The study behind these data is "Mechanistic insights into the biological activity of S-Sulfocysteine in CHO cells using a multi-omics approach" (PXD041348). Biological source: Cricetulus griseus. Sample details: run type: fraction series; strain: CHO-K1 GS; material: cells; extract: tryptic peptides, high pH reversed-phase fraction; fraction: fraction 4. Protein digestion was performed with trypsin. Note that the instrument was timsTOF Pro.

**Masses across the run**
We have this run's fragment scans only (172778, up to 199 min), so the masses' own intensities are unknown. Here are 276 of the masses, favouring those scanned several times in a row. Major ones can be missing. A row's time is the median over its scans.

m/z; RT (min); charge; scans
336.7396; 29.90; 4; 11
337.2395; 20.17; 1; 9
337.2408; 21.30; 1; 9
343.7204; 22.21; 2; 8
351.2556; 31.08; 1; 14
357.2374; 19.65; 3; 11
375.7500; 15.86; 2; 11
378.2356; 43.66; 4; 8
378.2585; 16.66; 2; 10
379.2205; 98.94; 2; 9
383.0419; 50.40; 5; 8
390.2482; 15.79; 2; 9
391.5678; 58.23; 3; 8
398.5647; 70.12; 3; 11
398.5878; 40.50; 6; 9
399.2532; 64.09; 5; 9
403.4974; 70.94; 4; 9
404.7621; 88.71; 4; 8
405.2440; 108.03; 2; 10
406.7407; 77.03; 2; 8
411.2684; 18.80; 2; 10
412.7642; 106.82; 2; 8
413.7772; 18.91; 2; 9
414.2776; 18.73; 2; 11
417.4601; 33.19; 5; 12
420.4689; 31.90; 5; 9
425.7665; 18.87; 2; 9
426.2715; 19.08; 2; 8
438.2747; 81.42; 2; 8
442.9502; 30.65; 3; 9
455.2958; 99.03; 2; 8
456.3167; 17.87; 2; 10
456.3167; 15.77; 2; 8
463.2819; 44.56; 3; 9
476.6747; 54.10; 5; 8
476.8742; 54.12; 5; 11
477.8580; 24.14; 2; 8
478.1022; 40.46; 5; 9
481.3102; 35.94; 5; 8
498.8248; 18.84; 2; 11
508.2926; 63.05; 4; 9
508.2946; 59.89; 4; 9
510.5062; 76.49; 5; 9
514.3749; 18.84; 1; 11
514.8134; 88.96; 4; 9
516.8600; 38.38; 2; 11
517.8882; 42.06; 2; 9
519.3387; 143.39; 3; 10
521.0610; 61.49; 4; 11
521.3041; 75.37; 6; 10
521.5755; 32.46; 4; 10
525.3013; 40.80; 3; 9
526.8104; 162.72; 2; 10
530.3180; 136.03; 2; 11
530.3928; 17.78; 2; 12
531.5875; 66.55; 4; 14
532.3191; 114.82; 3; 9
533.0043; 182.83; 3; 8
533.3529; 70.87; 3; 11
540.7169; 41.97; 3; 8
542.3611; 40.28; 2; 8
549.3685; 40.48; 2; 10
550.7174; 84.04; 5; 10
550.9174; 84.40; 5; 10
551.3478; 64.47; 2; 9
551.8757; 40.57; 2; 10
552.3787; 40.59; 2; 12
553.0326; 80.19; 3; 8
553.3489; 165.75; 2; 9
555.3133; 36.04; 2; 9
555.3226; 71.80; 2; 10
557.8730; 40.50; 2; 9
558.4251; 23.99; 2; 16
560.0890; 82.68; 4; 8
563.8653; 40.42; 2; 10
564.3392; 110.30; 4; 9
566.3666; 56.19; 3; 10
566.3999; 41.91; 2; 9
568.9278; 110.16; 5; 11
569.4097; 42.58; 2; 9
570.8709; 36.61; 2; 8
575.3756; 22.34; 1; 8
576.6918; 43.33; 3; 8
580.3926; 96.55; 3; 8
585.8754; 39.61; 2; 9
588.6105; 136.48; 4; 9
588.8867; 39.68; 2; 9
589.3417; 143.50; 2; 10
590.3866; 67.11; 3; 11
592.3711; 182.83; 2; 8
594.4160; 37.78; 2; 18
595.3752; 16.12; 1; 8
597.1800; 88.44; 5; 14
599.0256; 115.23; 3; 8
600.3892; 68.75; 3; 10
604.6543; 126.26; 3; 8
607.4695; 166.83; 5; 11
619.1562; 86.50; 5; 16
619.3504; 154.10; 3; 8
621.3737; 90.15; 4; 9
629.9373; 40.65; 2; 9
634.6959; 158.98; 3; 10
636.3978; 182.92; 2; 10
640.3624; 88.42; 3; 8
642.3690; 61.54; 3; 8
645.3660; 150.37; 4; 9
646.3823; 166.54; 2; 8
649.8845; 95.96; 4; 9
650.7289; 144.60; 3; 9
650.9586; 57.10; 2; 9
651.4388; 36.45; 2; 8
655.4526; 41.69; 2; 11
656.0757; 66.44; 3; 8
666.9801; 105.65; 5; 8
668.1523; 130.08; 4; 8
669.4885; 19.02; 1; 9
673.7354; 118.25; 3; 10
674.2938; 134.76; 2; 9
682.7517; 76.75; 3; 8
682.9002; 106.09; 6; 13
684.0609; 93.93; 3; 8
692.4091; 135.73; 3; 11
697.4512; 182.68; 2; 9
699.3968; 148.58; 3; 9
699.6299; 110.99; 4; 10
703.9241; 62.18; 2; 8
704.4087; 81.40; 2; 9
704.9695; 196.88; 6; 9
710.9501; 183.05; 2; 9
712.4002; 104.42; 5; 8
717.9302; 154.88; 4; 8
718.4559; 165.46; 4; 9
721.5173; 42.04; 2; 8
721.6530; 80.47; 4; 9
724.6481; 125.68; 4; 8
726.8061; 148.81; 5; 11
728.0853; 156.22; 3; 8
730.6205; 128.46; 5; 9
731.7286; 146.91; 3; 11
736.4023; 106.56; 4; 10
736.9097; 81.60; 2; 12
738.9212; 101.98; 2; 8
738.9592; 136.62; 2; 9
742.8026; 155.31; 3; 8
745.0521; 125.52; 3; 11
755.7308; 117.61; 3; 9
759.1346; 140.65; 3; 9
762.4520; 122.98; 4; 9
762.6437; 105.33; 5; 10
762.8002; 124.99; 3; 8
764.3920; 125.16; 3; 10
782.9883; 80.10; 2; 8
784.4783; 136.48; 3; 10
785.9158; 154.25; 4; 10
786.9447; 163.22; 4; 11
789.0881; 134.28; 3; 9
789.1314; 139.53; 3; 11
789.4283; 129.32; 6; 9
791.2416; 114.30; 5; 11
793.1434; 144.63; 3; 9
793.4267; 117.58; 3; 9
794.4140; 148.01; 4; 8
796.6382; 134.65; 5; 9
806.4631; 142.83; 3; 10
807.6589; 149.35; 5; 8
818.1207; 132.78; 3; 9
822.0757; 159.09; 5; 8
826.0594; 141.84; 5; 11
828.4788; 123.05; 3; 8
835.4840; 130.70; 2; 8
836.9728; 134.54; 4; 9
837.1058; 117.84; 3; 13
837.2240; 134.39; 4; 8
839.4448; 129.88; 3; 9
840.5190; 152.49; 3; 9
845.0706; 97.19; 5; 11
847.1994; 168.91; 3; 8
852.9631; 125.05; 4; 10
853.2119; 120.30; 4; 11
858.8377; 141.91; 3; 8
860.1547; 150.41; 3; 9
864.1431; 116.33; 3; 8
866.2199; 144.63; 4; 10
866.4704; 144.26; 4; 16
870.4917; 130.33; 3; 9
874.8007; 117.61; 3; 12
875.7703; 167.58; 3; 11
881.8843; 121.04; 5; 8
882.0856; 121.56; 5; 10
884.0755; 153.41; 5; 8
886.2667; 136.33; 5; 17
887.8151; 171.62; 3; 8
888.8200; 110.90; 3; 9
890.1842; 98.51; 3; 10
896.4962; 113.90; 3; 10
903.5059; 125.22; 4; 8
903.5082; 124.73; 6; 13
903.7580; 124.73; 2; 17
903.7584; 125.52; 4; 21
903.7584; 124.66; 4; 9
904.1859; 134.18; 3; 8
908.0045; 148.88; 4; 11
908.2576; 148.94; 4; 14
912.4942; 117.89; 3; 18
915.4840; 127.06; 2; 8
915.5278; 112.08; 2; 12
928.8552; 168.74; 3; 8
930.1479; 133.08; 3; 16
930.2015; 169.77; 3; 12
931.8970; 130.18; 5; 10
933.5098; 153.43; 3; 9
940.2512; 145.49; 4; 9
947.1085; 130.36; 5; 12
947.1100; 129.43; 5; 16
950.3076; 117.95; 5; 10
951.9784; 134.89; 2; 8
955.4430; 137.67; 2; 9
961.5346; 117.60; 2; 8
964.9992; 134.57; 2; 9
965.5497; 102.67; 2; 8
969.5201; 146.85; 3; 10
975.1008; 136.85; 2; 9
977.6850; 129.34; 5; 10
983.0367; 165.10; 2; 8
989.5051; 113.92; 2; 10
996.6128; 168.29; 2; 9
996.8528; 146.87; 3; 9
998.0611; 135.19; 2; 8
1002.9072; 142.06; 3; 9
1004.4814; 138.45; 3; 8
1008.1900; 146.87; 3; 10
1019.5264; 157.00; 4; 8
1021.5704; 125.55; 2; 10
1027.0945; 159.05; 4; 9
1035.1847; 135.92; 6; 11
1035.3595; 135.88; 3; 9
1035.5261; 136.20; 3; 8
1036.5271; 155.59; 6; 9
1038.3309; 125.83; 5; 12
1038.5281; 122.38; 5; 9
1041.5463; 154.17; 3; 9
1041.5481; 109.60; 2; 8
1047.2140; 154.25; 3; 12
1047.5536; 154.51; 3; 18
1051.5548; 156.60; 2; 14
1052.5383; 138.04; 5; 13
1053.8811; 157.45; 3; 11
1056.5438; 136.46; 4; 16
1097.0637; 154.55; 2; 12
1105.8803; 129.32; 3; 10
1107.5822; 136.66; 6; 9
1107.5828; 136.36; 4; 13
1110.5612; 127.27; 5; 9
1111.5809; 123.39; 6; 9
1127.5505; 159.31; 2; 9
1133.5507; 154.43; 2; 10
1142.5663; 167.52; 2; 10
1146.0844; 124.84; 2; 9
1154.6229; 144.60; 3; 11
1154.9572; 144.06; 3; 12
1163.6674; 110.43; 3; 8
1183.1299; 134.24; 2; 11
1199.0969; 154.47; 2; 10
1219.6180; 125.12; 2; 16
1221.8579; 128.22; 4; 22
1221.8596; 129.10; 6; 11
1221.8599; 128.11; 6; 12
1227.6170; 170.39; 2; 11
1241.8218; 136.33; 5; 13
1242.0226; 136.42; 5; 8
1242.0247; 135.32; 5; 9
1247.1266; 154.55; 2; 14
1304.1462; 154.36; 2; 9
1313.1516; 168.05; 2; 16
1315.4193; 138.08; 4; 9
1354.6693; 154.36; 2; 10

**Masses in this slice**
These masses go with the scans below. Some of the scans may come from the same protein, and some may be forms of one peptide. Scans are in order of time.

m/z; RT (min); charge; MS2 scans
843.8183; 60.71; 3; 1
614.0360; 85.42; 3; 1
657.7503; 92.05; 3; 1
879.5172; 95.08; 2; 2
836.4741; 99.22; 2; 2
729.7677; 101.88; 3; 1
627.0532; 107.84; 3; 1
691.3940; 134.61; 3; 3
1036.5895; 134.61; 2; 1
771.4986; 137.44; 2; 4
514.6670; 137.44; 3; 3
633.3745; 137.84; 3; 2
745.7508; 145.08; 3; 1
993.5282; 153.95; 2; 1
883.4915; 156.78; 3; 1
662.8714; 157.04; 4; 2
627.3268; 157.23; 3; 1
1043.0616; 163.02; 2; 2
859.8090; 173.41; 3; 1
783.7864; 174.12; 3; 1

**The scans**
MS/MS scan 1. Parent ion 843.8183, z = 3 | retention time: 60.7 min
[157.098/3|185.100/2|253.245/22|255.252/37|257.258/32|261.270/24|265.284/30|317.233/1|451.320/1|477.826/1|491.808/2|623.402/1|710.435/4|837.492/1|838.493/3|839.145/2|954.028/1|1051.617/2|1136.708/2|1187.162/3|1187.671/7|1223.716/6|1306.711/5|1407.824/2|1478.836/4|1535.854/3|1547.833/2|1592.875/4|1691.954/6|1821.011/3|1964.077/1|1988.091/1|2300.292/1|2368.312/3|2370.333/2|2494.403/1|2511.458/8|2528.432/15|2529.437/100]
Explained peaks:
  451.320 y1
  491.808 b4++
  623.402 y3
  710.435 y4
  837.492 b13-H2O++
  838.493 y5
  954.028 b15++
  1051.617 y8
  1136.708 b6
  1223.716 b7
  1306.711 y11
  1407.824 b9
  1478.836 b10
  1535.854 b11
  1547.833 y14
  1592.875 b12
  1691.954 b13
  2529.437 precursor
Hits:
1. (+304.21)-K(+304.21)TGSPGSPSAGGVQSTAK(+304.21) (0.90)

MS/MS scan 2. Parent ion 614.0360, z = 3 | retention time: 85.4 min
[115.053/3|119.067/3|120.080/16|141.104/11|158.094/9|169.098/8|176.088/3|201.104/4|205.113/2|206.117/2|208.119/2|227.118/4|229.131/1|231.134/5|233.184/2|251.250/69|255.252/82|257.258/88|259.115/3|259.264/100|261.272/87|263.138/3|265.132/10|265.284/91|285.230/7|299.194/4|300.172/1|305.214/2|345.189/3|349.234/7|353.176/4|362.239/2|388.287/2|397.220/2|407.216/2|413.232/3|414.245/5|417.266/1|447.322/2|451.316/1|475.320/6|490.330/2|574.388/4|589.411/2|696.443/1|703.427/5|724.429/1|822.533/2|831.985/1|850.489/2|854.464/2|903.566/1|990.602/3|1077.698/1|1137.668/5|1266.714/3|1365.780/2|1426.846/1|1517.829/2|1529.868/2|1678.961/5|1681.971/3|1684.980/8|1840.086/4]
Explained peaks:
  120.080 imm. F
  158.094 y1-NH3
  229.131 y2-NH3
  305.214 whole tag
  362.239 b1
  397.220 y4-NH3
  414.245 y4
  447.322 a2
  475.320 b2
  574.388 b3
  703.427 b4
  850.489 b5
  903.566 y6
  990.602 y7
  1137.668 y8
  1266.714 y9
  1365.780 y10
  1426.846 b8
  1840.086 precursor
Hits:
1. (+304.21)-GIVEFSGK(+304.21)PAAR (0.90)

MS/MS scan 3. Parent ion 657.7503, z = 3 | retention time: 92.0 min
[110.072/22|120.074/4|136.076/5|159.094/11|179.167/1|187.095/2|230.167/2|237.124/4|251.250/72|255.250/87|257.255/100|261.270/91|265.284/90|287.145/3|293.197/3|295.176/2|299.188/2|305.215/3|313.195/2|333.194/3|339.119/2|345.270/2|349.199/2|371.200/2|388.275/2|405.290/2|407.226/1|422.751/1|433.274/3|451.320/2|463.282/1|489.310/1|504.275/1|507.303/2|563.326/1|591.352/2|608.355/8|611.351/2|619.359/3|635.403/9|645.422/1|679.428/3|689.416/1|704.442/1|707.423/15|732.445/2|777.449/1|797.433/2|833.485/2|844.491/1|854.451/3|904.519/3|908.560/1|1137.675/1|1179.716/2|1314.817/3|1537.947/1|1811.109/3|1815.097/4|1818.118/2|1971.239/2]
Explained peaks:
  159.094 imm. W
  305.215 whole tag
  433.274 b1
  451.320 y1
  591.352 a2
  619.359 b2
  635.403 y3
  704.442 a3
  732.445 b3
  833.485 b4
  904.519 b5
Hits:
1. (+304.21)-QWLTAK(+304.21)PSK(+304.21) (0.90)
Probable second peptide in the scan: (+304.21)-TTTVHYIGWC(+57.02)K(+304.21) (3+, m/z 658.70): b3 608.355, y2 611.351, b4 707.423, y3 797.433, b5 844.491, y4 854.451

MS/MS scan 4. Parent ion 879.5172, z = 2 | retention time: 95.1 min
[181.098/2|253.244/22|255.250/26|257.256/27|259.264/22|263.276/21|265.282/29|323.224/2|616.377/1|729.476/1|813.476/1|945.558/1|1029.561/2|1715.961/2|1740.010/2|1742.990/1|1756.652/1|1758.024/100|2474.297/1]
Explained peaks:
  729.476 b4
  813.476 y4
  945.558 b6
  1029.561 y6
  1758.024 precursor
Hits:
1. (+304.21)-PTIISESFQK(+304.21) (0.60)

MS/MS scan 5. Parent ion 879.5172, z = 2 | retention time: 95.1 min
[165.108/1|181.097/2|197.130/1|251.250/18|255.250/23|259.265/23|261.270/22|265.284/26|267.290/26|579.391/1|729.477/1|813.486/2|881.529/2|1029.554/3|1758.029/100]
Explained peaks:
  729.477 b4
  813.486 y4
  1029.554 y6
  1758.029 precursor
Hits:
1. (+304.21)-PTIISESFQK(+304.21) (0.60)

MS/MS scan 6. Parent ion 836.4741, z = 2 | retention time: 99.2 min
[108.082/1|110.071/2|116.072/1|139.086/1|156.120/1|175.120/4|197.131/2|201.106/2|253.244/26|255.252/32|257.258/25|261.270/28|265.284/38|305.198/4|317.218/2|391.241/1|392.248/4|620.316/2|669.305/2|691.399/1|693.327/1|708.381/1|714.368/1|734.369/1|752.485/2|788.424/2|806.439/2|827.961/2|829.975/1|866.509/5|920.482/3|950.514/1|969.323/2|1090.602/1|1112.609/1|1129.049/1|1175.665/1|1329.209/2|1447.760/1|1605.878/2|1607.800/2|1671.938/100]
Explained peaks:
  392.248 b1
  788.424 b5-H2O
  806.439 b5
  827.961 precursor-NH3++
  866.509 y5
  920.482 b6
  1671.938 precursor
Hits:
1. (+304.21)-SPMSVNAVMK(+304.21) (0.80)

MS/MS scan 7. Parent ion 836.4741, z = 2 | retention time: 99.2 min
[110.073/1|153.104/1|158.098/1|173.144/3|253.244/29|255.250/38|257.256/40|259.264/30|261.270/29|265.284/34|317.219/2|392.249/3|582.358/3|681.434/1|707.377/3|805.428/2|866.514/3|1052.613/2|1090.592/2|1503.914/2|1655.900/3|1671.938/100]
Explained peaks:
  392.249 b1
  582.358 y2
  681.434 y3
  707.377 b4
  866.514 y5
  1052.613 y7
  1090.592 b8
Hits:
1. (+304.21)-SPMSVNAVMK(+304.21) (0.90)

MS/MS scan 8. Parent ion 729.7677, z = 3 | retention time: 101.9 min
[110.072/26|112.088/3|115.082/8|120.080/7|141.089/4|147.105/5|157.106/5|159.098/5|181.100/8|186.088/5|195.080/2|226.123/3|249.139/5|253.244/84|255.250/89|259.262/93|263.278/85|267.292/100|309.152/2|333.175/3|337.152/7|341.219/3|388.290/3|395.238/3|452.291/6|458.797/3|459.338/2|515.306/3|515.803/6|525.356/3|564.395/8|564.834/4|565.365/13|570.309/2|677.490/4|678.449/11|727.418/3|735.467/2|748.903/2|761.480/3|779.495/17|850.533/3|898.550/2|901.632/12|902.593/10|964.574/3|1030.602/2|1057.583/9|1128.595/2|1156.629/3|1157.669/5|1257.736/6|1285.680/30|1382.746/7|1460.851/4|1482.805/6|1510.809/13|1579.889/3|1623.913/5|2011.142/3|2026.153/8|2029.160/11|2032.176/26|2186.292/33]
Explained peaks:
  112.088 imm. R-NH3
  564.395 y2
  570.309 b7-NH3++
  677.490 y3
  727.418 b3-NH3
  902.593 y5
  1057.583 b6
  1285.680 b8
  1382.746 b9
  1482.805 a10
  1510.809 b10
  1623.913 b11
Hits:
1. (+304.21)-RPWQGQVEPQLLK(+304.21) (0.90)

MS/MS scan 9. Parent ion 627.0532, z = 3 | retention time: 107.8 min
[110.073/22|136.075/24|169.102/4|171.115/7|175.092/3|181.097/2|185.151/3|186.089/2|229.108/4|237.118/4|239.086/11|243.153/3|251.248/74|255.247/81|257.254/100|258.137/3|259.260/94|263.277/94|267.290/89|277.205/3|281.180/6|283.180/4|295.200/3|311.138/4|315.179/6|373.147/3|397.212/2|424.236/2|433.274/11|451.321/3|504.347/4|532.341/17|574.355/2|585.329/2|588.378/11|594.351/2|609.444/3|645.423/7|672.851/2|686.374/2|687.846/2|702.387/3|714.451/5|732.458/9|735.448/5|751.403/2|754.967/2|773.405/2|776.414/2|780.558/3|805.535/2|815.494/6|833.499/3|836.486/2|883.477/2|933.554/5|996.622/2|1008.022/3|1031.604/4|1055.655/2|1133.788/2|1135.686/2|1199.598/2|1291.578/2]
Explained peaks:
  110.073 imm. H
  433.274 b1
  451.321 y1
  504.347 a2
  532.341 b2
  588.378 y2
  645.423 b3
  714.451 b4-H2O
  732.458 b4
  735.448 y3
  815.494 b5-H2O
  833.499 b5
  836.486 y4
  933.554 y5
Hits:
1. (+304.21)-QVISTLPTFHK(+304.21) (0.90)

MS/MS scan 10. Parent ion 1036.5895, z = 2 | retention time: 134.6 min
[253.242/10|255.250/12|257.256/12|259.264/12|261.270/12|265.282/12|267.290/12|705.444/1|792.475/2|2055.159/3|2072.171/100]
Explained peaks:
  705.444 b4
  792.475 b5
  2072.171 precursor
Hits:
1. (+304.21)-SSLLSPMSVNAVMK(+304.21) (0.60)

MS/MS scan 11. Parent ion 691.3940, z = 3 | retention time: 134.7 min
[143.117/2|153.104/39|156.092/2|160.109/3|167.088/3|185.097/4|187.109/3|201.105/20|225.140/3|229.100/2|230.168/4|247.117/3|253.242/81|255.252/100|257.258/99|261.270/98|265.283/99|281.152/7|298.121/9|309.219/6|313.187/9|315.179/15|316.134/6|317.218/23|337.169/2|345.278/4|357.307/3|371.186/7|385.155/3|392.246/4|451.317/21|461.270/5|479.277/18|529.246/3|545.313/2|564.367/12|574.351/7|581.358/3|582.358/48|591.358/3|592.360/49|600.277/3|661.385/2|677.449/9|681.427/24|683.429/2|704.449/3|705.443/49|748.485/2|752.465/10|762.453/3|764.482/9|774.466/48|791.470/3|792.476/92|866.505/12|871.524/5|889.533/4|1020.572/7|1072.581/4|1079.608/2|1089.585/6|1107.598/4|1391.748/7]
Against scan 7, this peptide measures about 400.23 Da heavier. The peaks in common include scan 7's b1, y2, y3 and y5. Shifted by that mass: that scan's b4 to 1107.598 (b8 here).
Explained peaks:
  298.121 internal SPM-H2O
  316.134 internal SPM
  392.246 b1
  451.317 y1
  461.270 b2-H2O
  479.277 b2
  529.246 internal PMSVN
  564.367 a3
  574.351 b3-H2O
  582.358 y2
  592.360 b3
  600.277 internal PMSVNA
  677.449 a4
  681.427 y3
  705.443 b4
  752.465 y4
  764.482 a5
  774.466 b5-H2O
  792.476 b5
  866.505 y5
  871.524 b6-H2O
  889.533 b6
  1020.572 b7
  1079.608 a8
  1089.585 b8-H2O
  1107.598 b8
  1391.748 b11
Hits:
1. (+304.21)-SSLLSPMSVNAVMK(+304.21) (0.99)

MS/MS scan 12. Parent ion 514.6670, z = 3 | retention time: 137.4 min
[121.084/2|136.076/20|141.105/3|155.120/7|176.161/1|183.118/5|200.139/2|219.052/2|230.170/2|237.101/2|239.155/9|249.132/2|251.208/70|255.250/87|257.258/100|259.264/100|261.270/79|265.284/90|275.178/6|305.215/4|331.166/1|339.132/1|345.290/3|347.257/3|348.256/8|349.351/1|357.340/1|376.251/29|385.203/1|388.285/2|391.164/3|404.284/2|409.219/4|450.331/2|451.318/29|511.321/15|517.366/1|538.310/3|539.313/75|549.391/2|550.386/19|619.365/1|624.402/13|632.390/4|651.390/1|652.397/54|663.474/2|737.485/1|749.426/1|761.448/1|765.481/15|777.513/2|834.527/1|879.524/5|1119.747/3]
Explained peaks:
  136.076 imm. Y
  305.215 whole tag
  348.256 a1
  376.251 b1
  451.318 y1
  511.321 a2
  539.313 b2
  550.386 y2
  624.402 a3
  652.397 b3
  663.474 y3
  737.485 a4
  765.481 b4
  777.513 y4
  879.524 b5
Hits:
1. (+304.21)-AYILNLVK(+304.21) (0.99)

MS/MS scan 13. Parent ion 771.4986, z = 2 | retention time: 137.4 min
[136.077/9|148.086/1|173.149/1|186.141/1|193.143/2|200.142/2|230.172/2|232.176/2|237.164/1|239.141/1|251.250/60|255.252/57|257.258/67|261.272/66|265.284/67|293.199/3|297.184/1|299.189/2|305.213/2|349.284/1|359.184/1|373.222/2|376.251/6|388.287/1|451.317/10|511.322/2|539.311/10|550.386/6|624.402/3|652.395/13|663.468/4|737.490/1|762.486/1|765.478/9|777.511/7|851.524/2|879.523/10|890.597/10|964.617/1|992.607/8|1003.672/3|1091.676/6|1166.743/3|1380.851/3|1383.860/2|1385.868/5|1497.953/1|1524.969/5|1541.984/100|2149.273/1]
Same neutral mass as scan 12, in a different charge state and at about the same time. The peaks in common include that scan's b2, b3, b4, b5, y1, y2, y3 and y4.
Explained peaks:
  136.077 imm. Y
  305.213 whole tag
  376.251 b1
  451.317 y1
  511.322 a2
  539.311 b2
  550.386 y2
  624.402 a3
  652.395 b3
  663.468 y3
  762.486 precursor-H2O++
  765.478 b4
  777.511 y4
  851.524 a5
  879.523 b5
  890.597 y5
  964.617 a6
  992.607 b6
  1003.672 y6
  1091.676 b7
  1166.743 y7
  1541.984 precursor
Hits:
1. (+304.21)-AYILNLVK(+304.21) (0.99)

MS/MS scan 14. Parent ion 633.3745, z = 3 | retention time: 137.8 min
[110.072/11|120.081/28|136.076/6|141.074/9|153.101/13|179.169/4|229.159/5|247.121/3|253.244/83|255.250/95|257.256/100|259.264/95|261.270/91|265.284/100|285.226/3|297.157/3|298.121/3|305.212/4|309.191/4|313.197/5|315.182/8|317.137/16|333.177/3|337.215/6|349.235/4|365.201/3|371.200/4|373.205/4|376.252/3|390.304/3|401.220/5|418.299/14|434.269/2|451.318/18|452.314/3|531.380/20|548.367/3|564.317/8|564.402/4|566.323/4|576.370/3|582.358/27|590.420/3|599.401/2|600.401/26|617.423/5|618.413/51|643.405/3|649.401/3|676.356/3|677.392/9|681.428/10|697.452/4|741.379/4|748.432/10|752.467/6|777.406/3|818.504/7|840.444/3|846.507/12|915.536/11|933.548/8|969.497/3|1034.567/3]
Against scan 11, this peptide measures about 174.06 Da lighter. Shared peaks include that scan's y1, y2, y3 and y4. Moved by the same mass: scan 11's b3 to 418.299 (b1 here), b4 to 531.380 (b2 here), b5 to 618.413 (b3 here), b7 to 846.507 (b5 here), b8 to 933.548 (b6 here).
Explained peaks:
  305.212 whole tag
  390.304 a1
  418.299 b1
  451.318 y1
  531.380 b2
  582.358 y2
  590.420 a3
  600.401 b3-H2O
  618.413 b3
  681.428 y3
  697.452 b4-H2O
  752.467 y4
  846.507 b5
  915.536 b6-H2O
  933.548 b6
Hits:
1. (+304.21)-LLSPMSVNAVMK(+304.21) (0.99)

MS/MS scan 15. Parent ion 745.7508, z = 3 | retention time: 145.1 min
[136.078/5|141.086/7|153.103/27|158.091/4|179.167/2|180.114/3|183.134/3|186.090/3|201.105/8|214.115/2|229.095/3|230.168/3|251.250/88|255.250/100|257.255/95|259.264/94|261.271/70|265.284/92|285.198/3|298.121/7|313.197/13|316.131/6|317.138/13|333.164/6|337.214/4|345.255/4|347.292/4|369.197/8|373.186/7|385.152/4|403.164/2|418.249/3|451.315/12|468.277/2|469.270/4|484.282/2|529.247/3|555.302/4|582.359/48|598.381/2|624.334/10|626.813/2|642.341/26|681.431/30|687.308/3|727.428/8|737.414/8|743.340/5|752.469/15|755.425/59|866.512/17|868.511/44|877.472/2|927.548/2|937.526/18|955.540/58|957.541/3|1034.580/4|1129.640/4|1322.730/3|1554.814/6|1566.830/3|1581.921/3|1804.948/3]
Compared with scan 11, this peptide measures about 163.07 Da heavier. The peaks in common include scan 11's y1, y2, y3, y4 and y5. Shifted by that mass: that scan's b2 to 642.341 (b3 here), b3 to 755.425 (b4 here), b4 to 868.511 (b5 here), b5 to 955.540 (b6 here), b11 to 1554.814 (b12 here).
Explained peaks:
  136.078 imm. Y
  298.121 internal SPM-H2O
  316.131 internal SPM
  403.164 internal SPMS
  451.315 y1
  468.277 b1
  529.247 internal PMSVN
  555.302 b2
  582.359 y2
  624.334 b3-H2O
  642.341 b3
  681.431 y3
  727.428 a4
  737.414 b4-H2O
  752.469 y4
  755.425 b4
  866.512 y5
  868.511 b5
  927.548 a6
  937.526 b6-H2O
  955.540 b6
  1034.580 b7-H2O
  1554.814 b12
Hits:
1. (+304.21)-YSSLLSPMSVNAVMK(+304.21) (0.99)

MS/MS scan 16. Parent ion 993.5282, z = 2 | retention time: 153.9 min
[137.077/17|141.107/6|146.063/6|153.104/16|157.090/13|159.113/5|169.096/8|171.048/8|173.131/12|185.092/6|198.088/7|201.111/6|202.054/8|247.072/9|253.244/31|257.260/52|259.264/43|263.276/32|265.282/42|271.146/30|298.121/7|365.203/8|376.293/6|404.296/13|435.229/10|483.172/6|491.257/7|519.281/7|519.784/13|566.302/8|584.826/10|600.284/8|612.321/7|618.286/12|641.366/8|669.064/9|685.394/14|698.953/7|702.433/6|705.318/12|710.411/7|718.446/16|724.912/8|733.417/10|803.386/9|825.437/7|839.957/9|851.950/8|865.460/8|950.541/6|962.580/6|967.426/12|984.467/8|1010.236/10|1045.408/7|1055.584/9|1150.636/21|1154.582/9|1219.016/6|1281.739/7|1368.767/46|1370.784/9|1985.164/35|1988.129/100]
Explained peaks:
  376.293 a1
  600.284 y6-H2O
  618.286 y6
  705.318 y7
  718.446 b4
  950.541 b6-H2O
  1055.584 b7
  1150.636 b8-H2O
  1281.739 b9
  1368.767 b10
Hits:
1. (+304.21)-VVSQYSSLLSPMSVNA (0.75)

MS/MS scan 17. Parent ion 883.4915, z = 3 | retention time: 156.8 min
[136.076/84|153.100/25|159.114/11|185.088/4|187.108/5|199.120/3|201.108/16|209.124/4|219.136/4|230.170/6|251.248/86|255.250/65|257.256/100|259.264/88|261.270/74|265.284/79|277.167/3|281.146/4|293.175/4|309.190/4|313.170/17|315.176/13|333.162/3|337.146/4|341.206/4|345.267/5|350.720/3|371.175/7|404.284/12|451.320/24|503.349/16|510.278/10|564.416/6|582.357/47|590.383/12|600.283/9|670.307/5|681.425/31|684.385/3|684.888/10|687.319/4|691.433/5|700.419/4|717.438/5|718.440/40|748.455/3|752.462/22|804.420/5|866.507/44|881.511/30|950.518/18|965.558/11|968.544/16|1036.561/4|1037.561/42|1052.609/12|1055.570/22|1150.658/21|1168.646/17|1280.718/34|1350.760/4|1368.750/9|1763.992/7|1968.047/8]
Relative to scan 15, the neutral mass is about 413.22 Da heavier. Recurring here: scan 15's y1, y2, y3, y4 and y5. Shifted by that mass: that scan's b1 to 881.511 (b5 here), b2 to 968.544 (b6 here), b3 to 1055.570 (b7 here), b4 to 1168.646 (b8 here), b6 to 1368.750 (b10 here).
Explained peaks:
  136.076 imm. Y
  159.114 internal VS-CO
  187.108 internal VS
  404.284 b1
  451.320 y1
  503.349 b2
  582.357 y2
  590.383 b3
  600.283 internal PMSVNA
  681.425 y3
  700.419 b4-H2O
  718.440 b4
  752.462 y4
  866.507 y5
  881.511 b5
  950.518 b6-H2O
  968.544 b6
  1037.561 b7-H2O
  1052.609 y7
  1055.570 b7
  1150.658 b8-H2O
  1168.646 b8
  1280.718 y9
  1350.760 b10-H2O
  1368.750 b10
  1968.047 b16
Hits:
1. (+304.21)-VVSQYSSLLSPMSVNAVMK(+304.21) (0.99)

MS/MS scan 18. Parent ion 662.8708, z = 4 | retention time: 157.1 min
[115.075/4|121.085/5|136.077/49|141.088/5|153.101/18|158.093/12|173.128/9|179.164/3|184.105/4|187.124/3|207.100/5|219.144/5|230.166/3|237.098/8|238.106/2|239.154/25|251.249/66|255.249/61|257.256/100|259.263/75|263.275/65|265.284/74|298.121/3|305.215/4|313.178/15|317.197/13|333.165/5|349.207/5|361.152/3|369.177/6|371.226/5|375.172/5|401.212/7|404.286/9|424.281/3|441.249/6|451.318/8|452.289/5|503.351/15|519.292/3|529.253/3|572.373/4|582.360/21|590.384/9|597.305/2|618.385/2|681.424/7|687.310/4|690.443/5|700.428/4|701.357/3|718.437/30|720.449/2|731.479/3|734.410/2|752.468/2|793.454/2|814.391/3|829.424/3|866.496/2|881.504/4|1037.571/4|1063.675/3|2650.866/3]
The same neutral mass as scan 17, in a different charge state and at about the same time. Shared peaks include scan 17's b3, b4, b5, y1, y2, y3, y4 and y5.
Explained peaks:
  136.077 imm. Y
  305.215 whole tag
  404.286 b1
  451.318 y1
  503.351 b2
  572.373 b3-H2O
  582.360 y2
  590.384 b3
  681.424 y3
  690.443 a4
  700.428 b4-H2O
  718.437 b4
  752.468 y4
  866.496 y5
  881.504 b5
  1037.571 b7-H2O
Hits:
1. (+304.21)-VVSQYSSLLSPMSVNAVMK(+304.21) (0.99)

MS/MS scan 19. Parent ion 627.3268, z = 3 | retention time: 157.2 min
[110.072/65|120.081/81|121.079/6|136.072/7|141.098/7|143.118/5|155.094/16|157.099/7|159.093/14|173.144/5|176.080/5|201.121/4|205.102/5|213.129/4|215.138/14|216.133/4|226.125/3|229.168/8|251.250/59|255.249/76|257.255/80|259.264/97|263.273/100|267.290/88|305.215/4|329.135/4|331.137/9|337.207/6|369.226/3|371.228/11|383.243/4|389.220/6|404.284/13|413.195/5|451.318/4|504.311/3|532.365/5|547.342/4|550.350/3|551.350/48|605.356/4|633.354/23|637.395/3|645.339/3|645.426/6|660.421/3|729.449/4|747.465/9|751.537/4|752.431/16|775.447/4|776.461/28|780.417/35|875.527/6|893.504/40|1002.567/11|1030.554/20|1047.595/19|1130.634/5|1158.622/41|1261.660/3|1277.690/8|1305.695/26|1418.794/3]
Explained peaks:
  110.072 imm. H
  120.081 imm. F
  215.138 y2
  305.215 whole tag
  389.220 internal QFL
  413.195 internal HQF
  504.311 b2
  605.356 a3
  633.354 b3
  752.431 a4
  780.417 b4
  893.504 b5
  1002.567 a6
  1030.554 b6
  1130.634 a7
  1158.622 b7
  1277.690 a8
  1305.695 b8
  1418.794 b9
Hits:
1. (+304.21)-AQEFIHQFLC(+57.02)SPV (0.99)

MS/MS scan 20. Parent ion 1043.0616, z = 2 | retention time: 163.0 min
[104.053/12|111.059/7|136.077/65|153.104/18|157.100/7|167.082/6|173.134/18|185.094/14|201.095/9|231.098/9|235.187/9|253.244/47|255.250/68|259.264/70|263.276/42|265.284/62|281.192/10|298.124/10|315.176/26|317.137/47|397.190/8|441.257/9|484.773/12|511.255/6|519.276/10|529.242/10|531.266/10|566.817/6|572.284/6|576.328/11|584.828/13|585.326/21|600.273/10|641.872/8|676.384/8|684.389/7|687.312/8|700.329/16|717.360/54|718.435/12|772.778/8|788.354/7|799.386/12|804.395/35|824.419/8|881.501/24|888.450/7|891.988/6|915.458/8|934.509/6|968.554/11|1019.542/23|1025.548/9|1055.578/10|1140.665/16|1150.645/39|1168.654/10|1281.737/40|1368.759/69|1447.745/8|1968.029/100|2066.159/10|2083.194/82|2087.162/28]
Relative to scan 17, the neutral mass is about 563.34 Da lighter. The peaks in common include scan 17's b4, b5, b6, b7, b8, b10 and b16. Shifted by that mass: scan 17's y9 to 717.360 (y7 here).
Explained peaks:
  104.053 imm. M
  136.077 imm. Y
  529.242 internal PMSVN
  700.329 y7-NH3
  717.360 y7
  718.435 b4
  804.395 y8
  881.501 b5
  968.554 b6
  1055.578 b7
  1140.665 a8
  1150.645 b8-H2O
  1168.654 b8
  1281.737 b9
  1368.759 b10
  1968.029 b16
Hits:
1. (+304.21)-VVSQYSSLLSPMSVNAV (0.99)

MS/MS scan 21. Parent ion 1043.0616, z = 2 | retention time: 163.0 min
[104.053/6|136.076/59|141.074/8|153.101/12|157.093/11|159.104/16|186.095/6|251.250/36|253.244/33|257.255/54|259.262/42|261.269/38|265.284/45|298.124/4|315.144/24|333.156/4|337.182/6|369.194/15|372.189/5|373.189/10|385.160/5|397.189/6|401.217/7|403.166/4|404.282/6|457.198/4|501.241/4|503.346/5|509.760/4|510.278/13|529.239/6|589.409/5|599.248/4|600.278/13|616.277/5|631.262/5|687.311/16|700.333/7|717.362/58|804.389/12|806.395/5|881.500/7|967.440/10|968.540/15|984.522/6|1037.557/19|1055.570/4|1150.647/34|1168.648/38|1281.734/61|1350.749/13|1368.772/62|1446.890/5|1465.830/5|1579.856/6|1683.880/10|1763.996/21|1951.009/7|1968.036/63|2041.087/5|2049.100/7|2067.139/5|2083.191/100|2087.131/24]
The same precursor as scan 20 and at about the same time. The peaks in common include scan 20's b6, b7, b8, b9, b10, b16, y7 and y8.
Explained peaks:
  104.053 imm. M
  136.076 imm. Y
  372.189 internal SVNA
  403.166 internal SPMS
  404.282 b1
  503.346 b2
  529.239 internal PMSVN
  600.278 internal PMSVNA
  700.333 y7-NH3
  717.362 y7
  804.389 y8
  881.500 b5
  968.540 b6
  1037.557 b7-H2O
  1055.570 b7
  1150.647 b8-H2O
  1168.648 b8
  1281.734 b9
  1350.749 b10-H2O
  1368.772 b10
  1465.830 b11
  1579.856 b12-NH3
  1683.880 b13
  1951.009 b16-NH3
  1968.036 b16
Hits:
1. (+304.21)-VVSQYSSLLSPMSVNAV (0.99)

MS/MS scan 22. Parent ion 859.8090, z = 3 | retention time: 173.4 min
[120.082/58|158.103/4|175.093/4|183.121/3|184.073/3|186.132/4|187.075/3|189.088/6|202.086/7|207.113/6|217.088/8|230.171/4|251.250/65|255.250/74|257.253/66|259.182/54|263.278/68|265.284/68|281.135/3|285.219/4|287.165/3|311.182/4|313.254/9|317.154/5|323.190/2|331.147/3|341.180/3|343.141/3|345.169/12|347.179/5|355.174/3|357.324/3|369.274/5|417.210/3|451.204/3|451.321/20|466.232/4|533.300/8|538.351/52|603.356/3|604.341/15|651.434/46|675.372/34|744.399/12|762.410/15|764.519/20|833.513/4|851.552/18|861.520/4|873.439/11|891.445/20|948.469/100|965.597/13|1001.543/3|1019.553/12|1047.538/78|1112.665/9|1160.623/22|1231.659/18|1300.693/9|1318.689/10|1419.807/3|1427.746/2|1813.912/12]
Explained peaks:
  120.082 imm. F
  451.321 y1
  533.300 b2
  538.351 y2
  604.341 b3
  651.434 y3
  675.372 b4
  744.399 b5-H2O
  762.410 b5
  764.519 y4
  851.552 y5
  873.439 b6-H2O
  891.445 b6
  948.469 b7
  965.597 y6
  1047.538 b8
  1112.665 y7
  1160.623 b9
  1231.659 b10
  1300.693 b11-H2O
  1318.689 b11
  1813.912 b15
Hits:
1. (+304.21)-NNAASEGVLASFFNSLLSK(+304.21) (0.99)

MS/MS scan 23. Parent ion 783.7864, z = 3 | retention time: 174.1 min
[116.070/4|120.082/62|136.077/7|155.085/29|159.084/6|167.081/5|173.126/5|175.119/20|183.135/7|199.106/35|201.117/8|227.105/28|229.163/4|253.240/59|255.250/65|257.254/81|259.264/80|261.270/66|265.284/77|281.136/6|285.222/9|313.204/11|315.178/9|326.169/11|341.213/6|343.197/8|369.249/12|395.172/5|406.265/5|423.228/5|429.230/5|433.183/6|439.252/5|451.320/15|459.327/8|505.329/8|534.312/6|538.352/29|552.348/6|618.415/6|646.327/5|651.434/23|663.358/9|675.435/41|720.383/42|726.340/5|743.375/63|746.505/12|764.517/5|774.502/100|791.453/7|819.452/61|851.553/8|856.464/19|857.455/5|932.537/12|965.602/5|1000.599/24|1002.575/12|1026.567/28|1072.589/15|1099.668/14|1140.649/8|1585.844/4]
Against scan 22, this peptide measures about 228.07 Da lighter. Recurring here: scan 22's y1, y2, y3, y4, y5 and y6. Shifted by that mass: that scan's b8 to 819.452 (b6 here), b9 to 932.537 (b7 here).
Explained peaks:
  120.082 imm. F
  451.320 y1
  538.352 y2
  651.434 y3
  663.358 b4
  720.383 b5
  746.505 y4-H2O
  764.517 y4
  791.453 a6
  819.452 b6
  851.553 y5
  932.537 b7
  965.602 y6
  1072.589 b9-H2O
Hits:
1. (+304.21)-AASEGVLASFFNSLLSK(+304.21) (0.99)

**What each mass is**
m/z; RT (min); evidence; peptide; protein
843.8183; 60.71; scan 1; (+304.21)-K(+304.21)TGSPGSPSAGGVQSTAK(+304.21); Dync1li2
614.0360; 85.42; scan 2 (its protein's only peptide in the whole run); (+304.21)-GIVEFSGK(+304.21)PAAR; Non-POU domain-containing octamer-binding protein (A0A061I0W0) (rests on one peptide)
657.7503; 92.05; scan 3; (+304.21)-QWLTAK(+304.21)PSK(+304.21); Inpp5b
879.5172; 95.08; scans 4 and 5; (+304.21)-PTIISESFQK(+304.21) (uncertain); Cct4, if the peptide is right
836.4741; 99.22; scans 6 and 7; (+304.21)-SPMSVNAVMK(+304.21); Cct4
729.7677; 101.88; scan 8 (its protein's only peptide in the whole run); (+304.21)-RPWQGQVEPQLLK(+304.21); Galt (rests on one peptide)
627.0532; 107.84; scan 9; (+304.21)-QVISTLPTFHK(+304.21); Inpp5b
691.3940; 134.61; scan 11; (+304.21)-SSLLSPMSVNAVMK(+304.21); Cct4
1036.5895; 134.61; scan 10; (+304.21)-SSLLSPMSVNAVMK(+304.21) (uncertain); Cct4, if the peptide is right
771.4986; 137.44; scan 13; (+304.21)-AYILNLVK(+304.21); Cct4
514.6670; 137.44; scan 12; (+304.21)-AYILNLVK(+304.21); Cct4
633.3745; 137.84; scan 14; (+304.21)-LLSPMSVNAVMK(+304.21); Cct4
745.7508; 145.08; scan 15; (+304.21)-YSSLLSPMSVNAVMK(+304.21); Cct4
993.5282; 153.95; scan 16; (+304.21)-VVSQYSSLLSPMSVNA (uncertain); Cct4, if the peptide is right
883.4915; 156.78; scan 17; (+304.21)-VVSQYSSLLSPMSVNAVMK(+304.21); Cct4
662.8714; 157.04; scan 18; (+304.21)-VVSQYSSLLSPMSVNAVMK(+304.21); Cct4
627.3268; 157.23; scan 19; (+304.21)-AQEFIHQFLC(+57.02)SPV; Inpp5b
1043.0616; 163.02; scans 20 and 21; (+304.21)-VVSQYSSLLSPMSVNAV; Cct4
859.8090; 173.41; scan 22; (+304.21)-NNAASEGVLASFFNSLLSK(+304.21); Dync1li2
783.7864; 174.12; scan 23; (+304.21)-AASEGVLASFFNSLLSK(+304.21); Dync1li2

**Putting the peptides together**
- Scans 1, 22 and 23: 3 peptides of Dynein light intermediate chain (Dync1li2, A0A061IEK7). These scans cover residues 421-457 of its 492 residues.
- Scans 3, 9 and 19: 3 peptides of Type II inositol 1,4,5-trisphosphate 5-phosphatase (Inpp5b, A0A9J7FCJ0). These scans cover residues 723-731, 924-934 and 987-999 of its 999 residues.
- Scans 7, 11, 12, 13, 14, 15, 17, 18, 20 and 21: 7 peptides of T-complex protein 1 subunit delta (Cct4, A0A8C2MDL6). These scans cover residues 175-193 and 281-288 of its 539 residues. Scans 4, 5, 6, 10 and 16 may belong here too.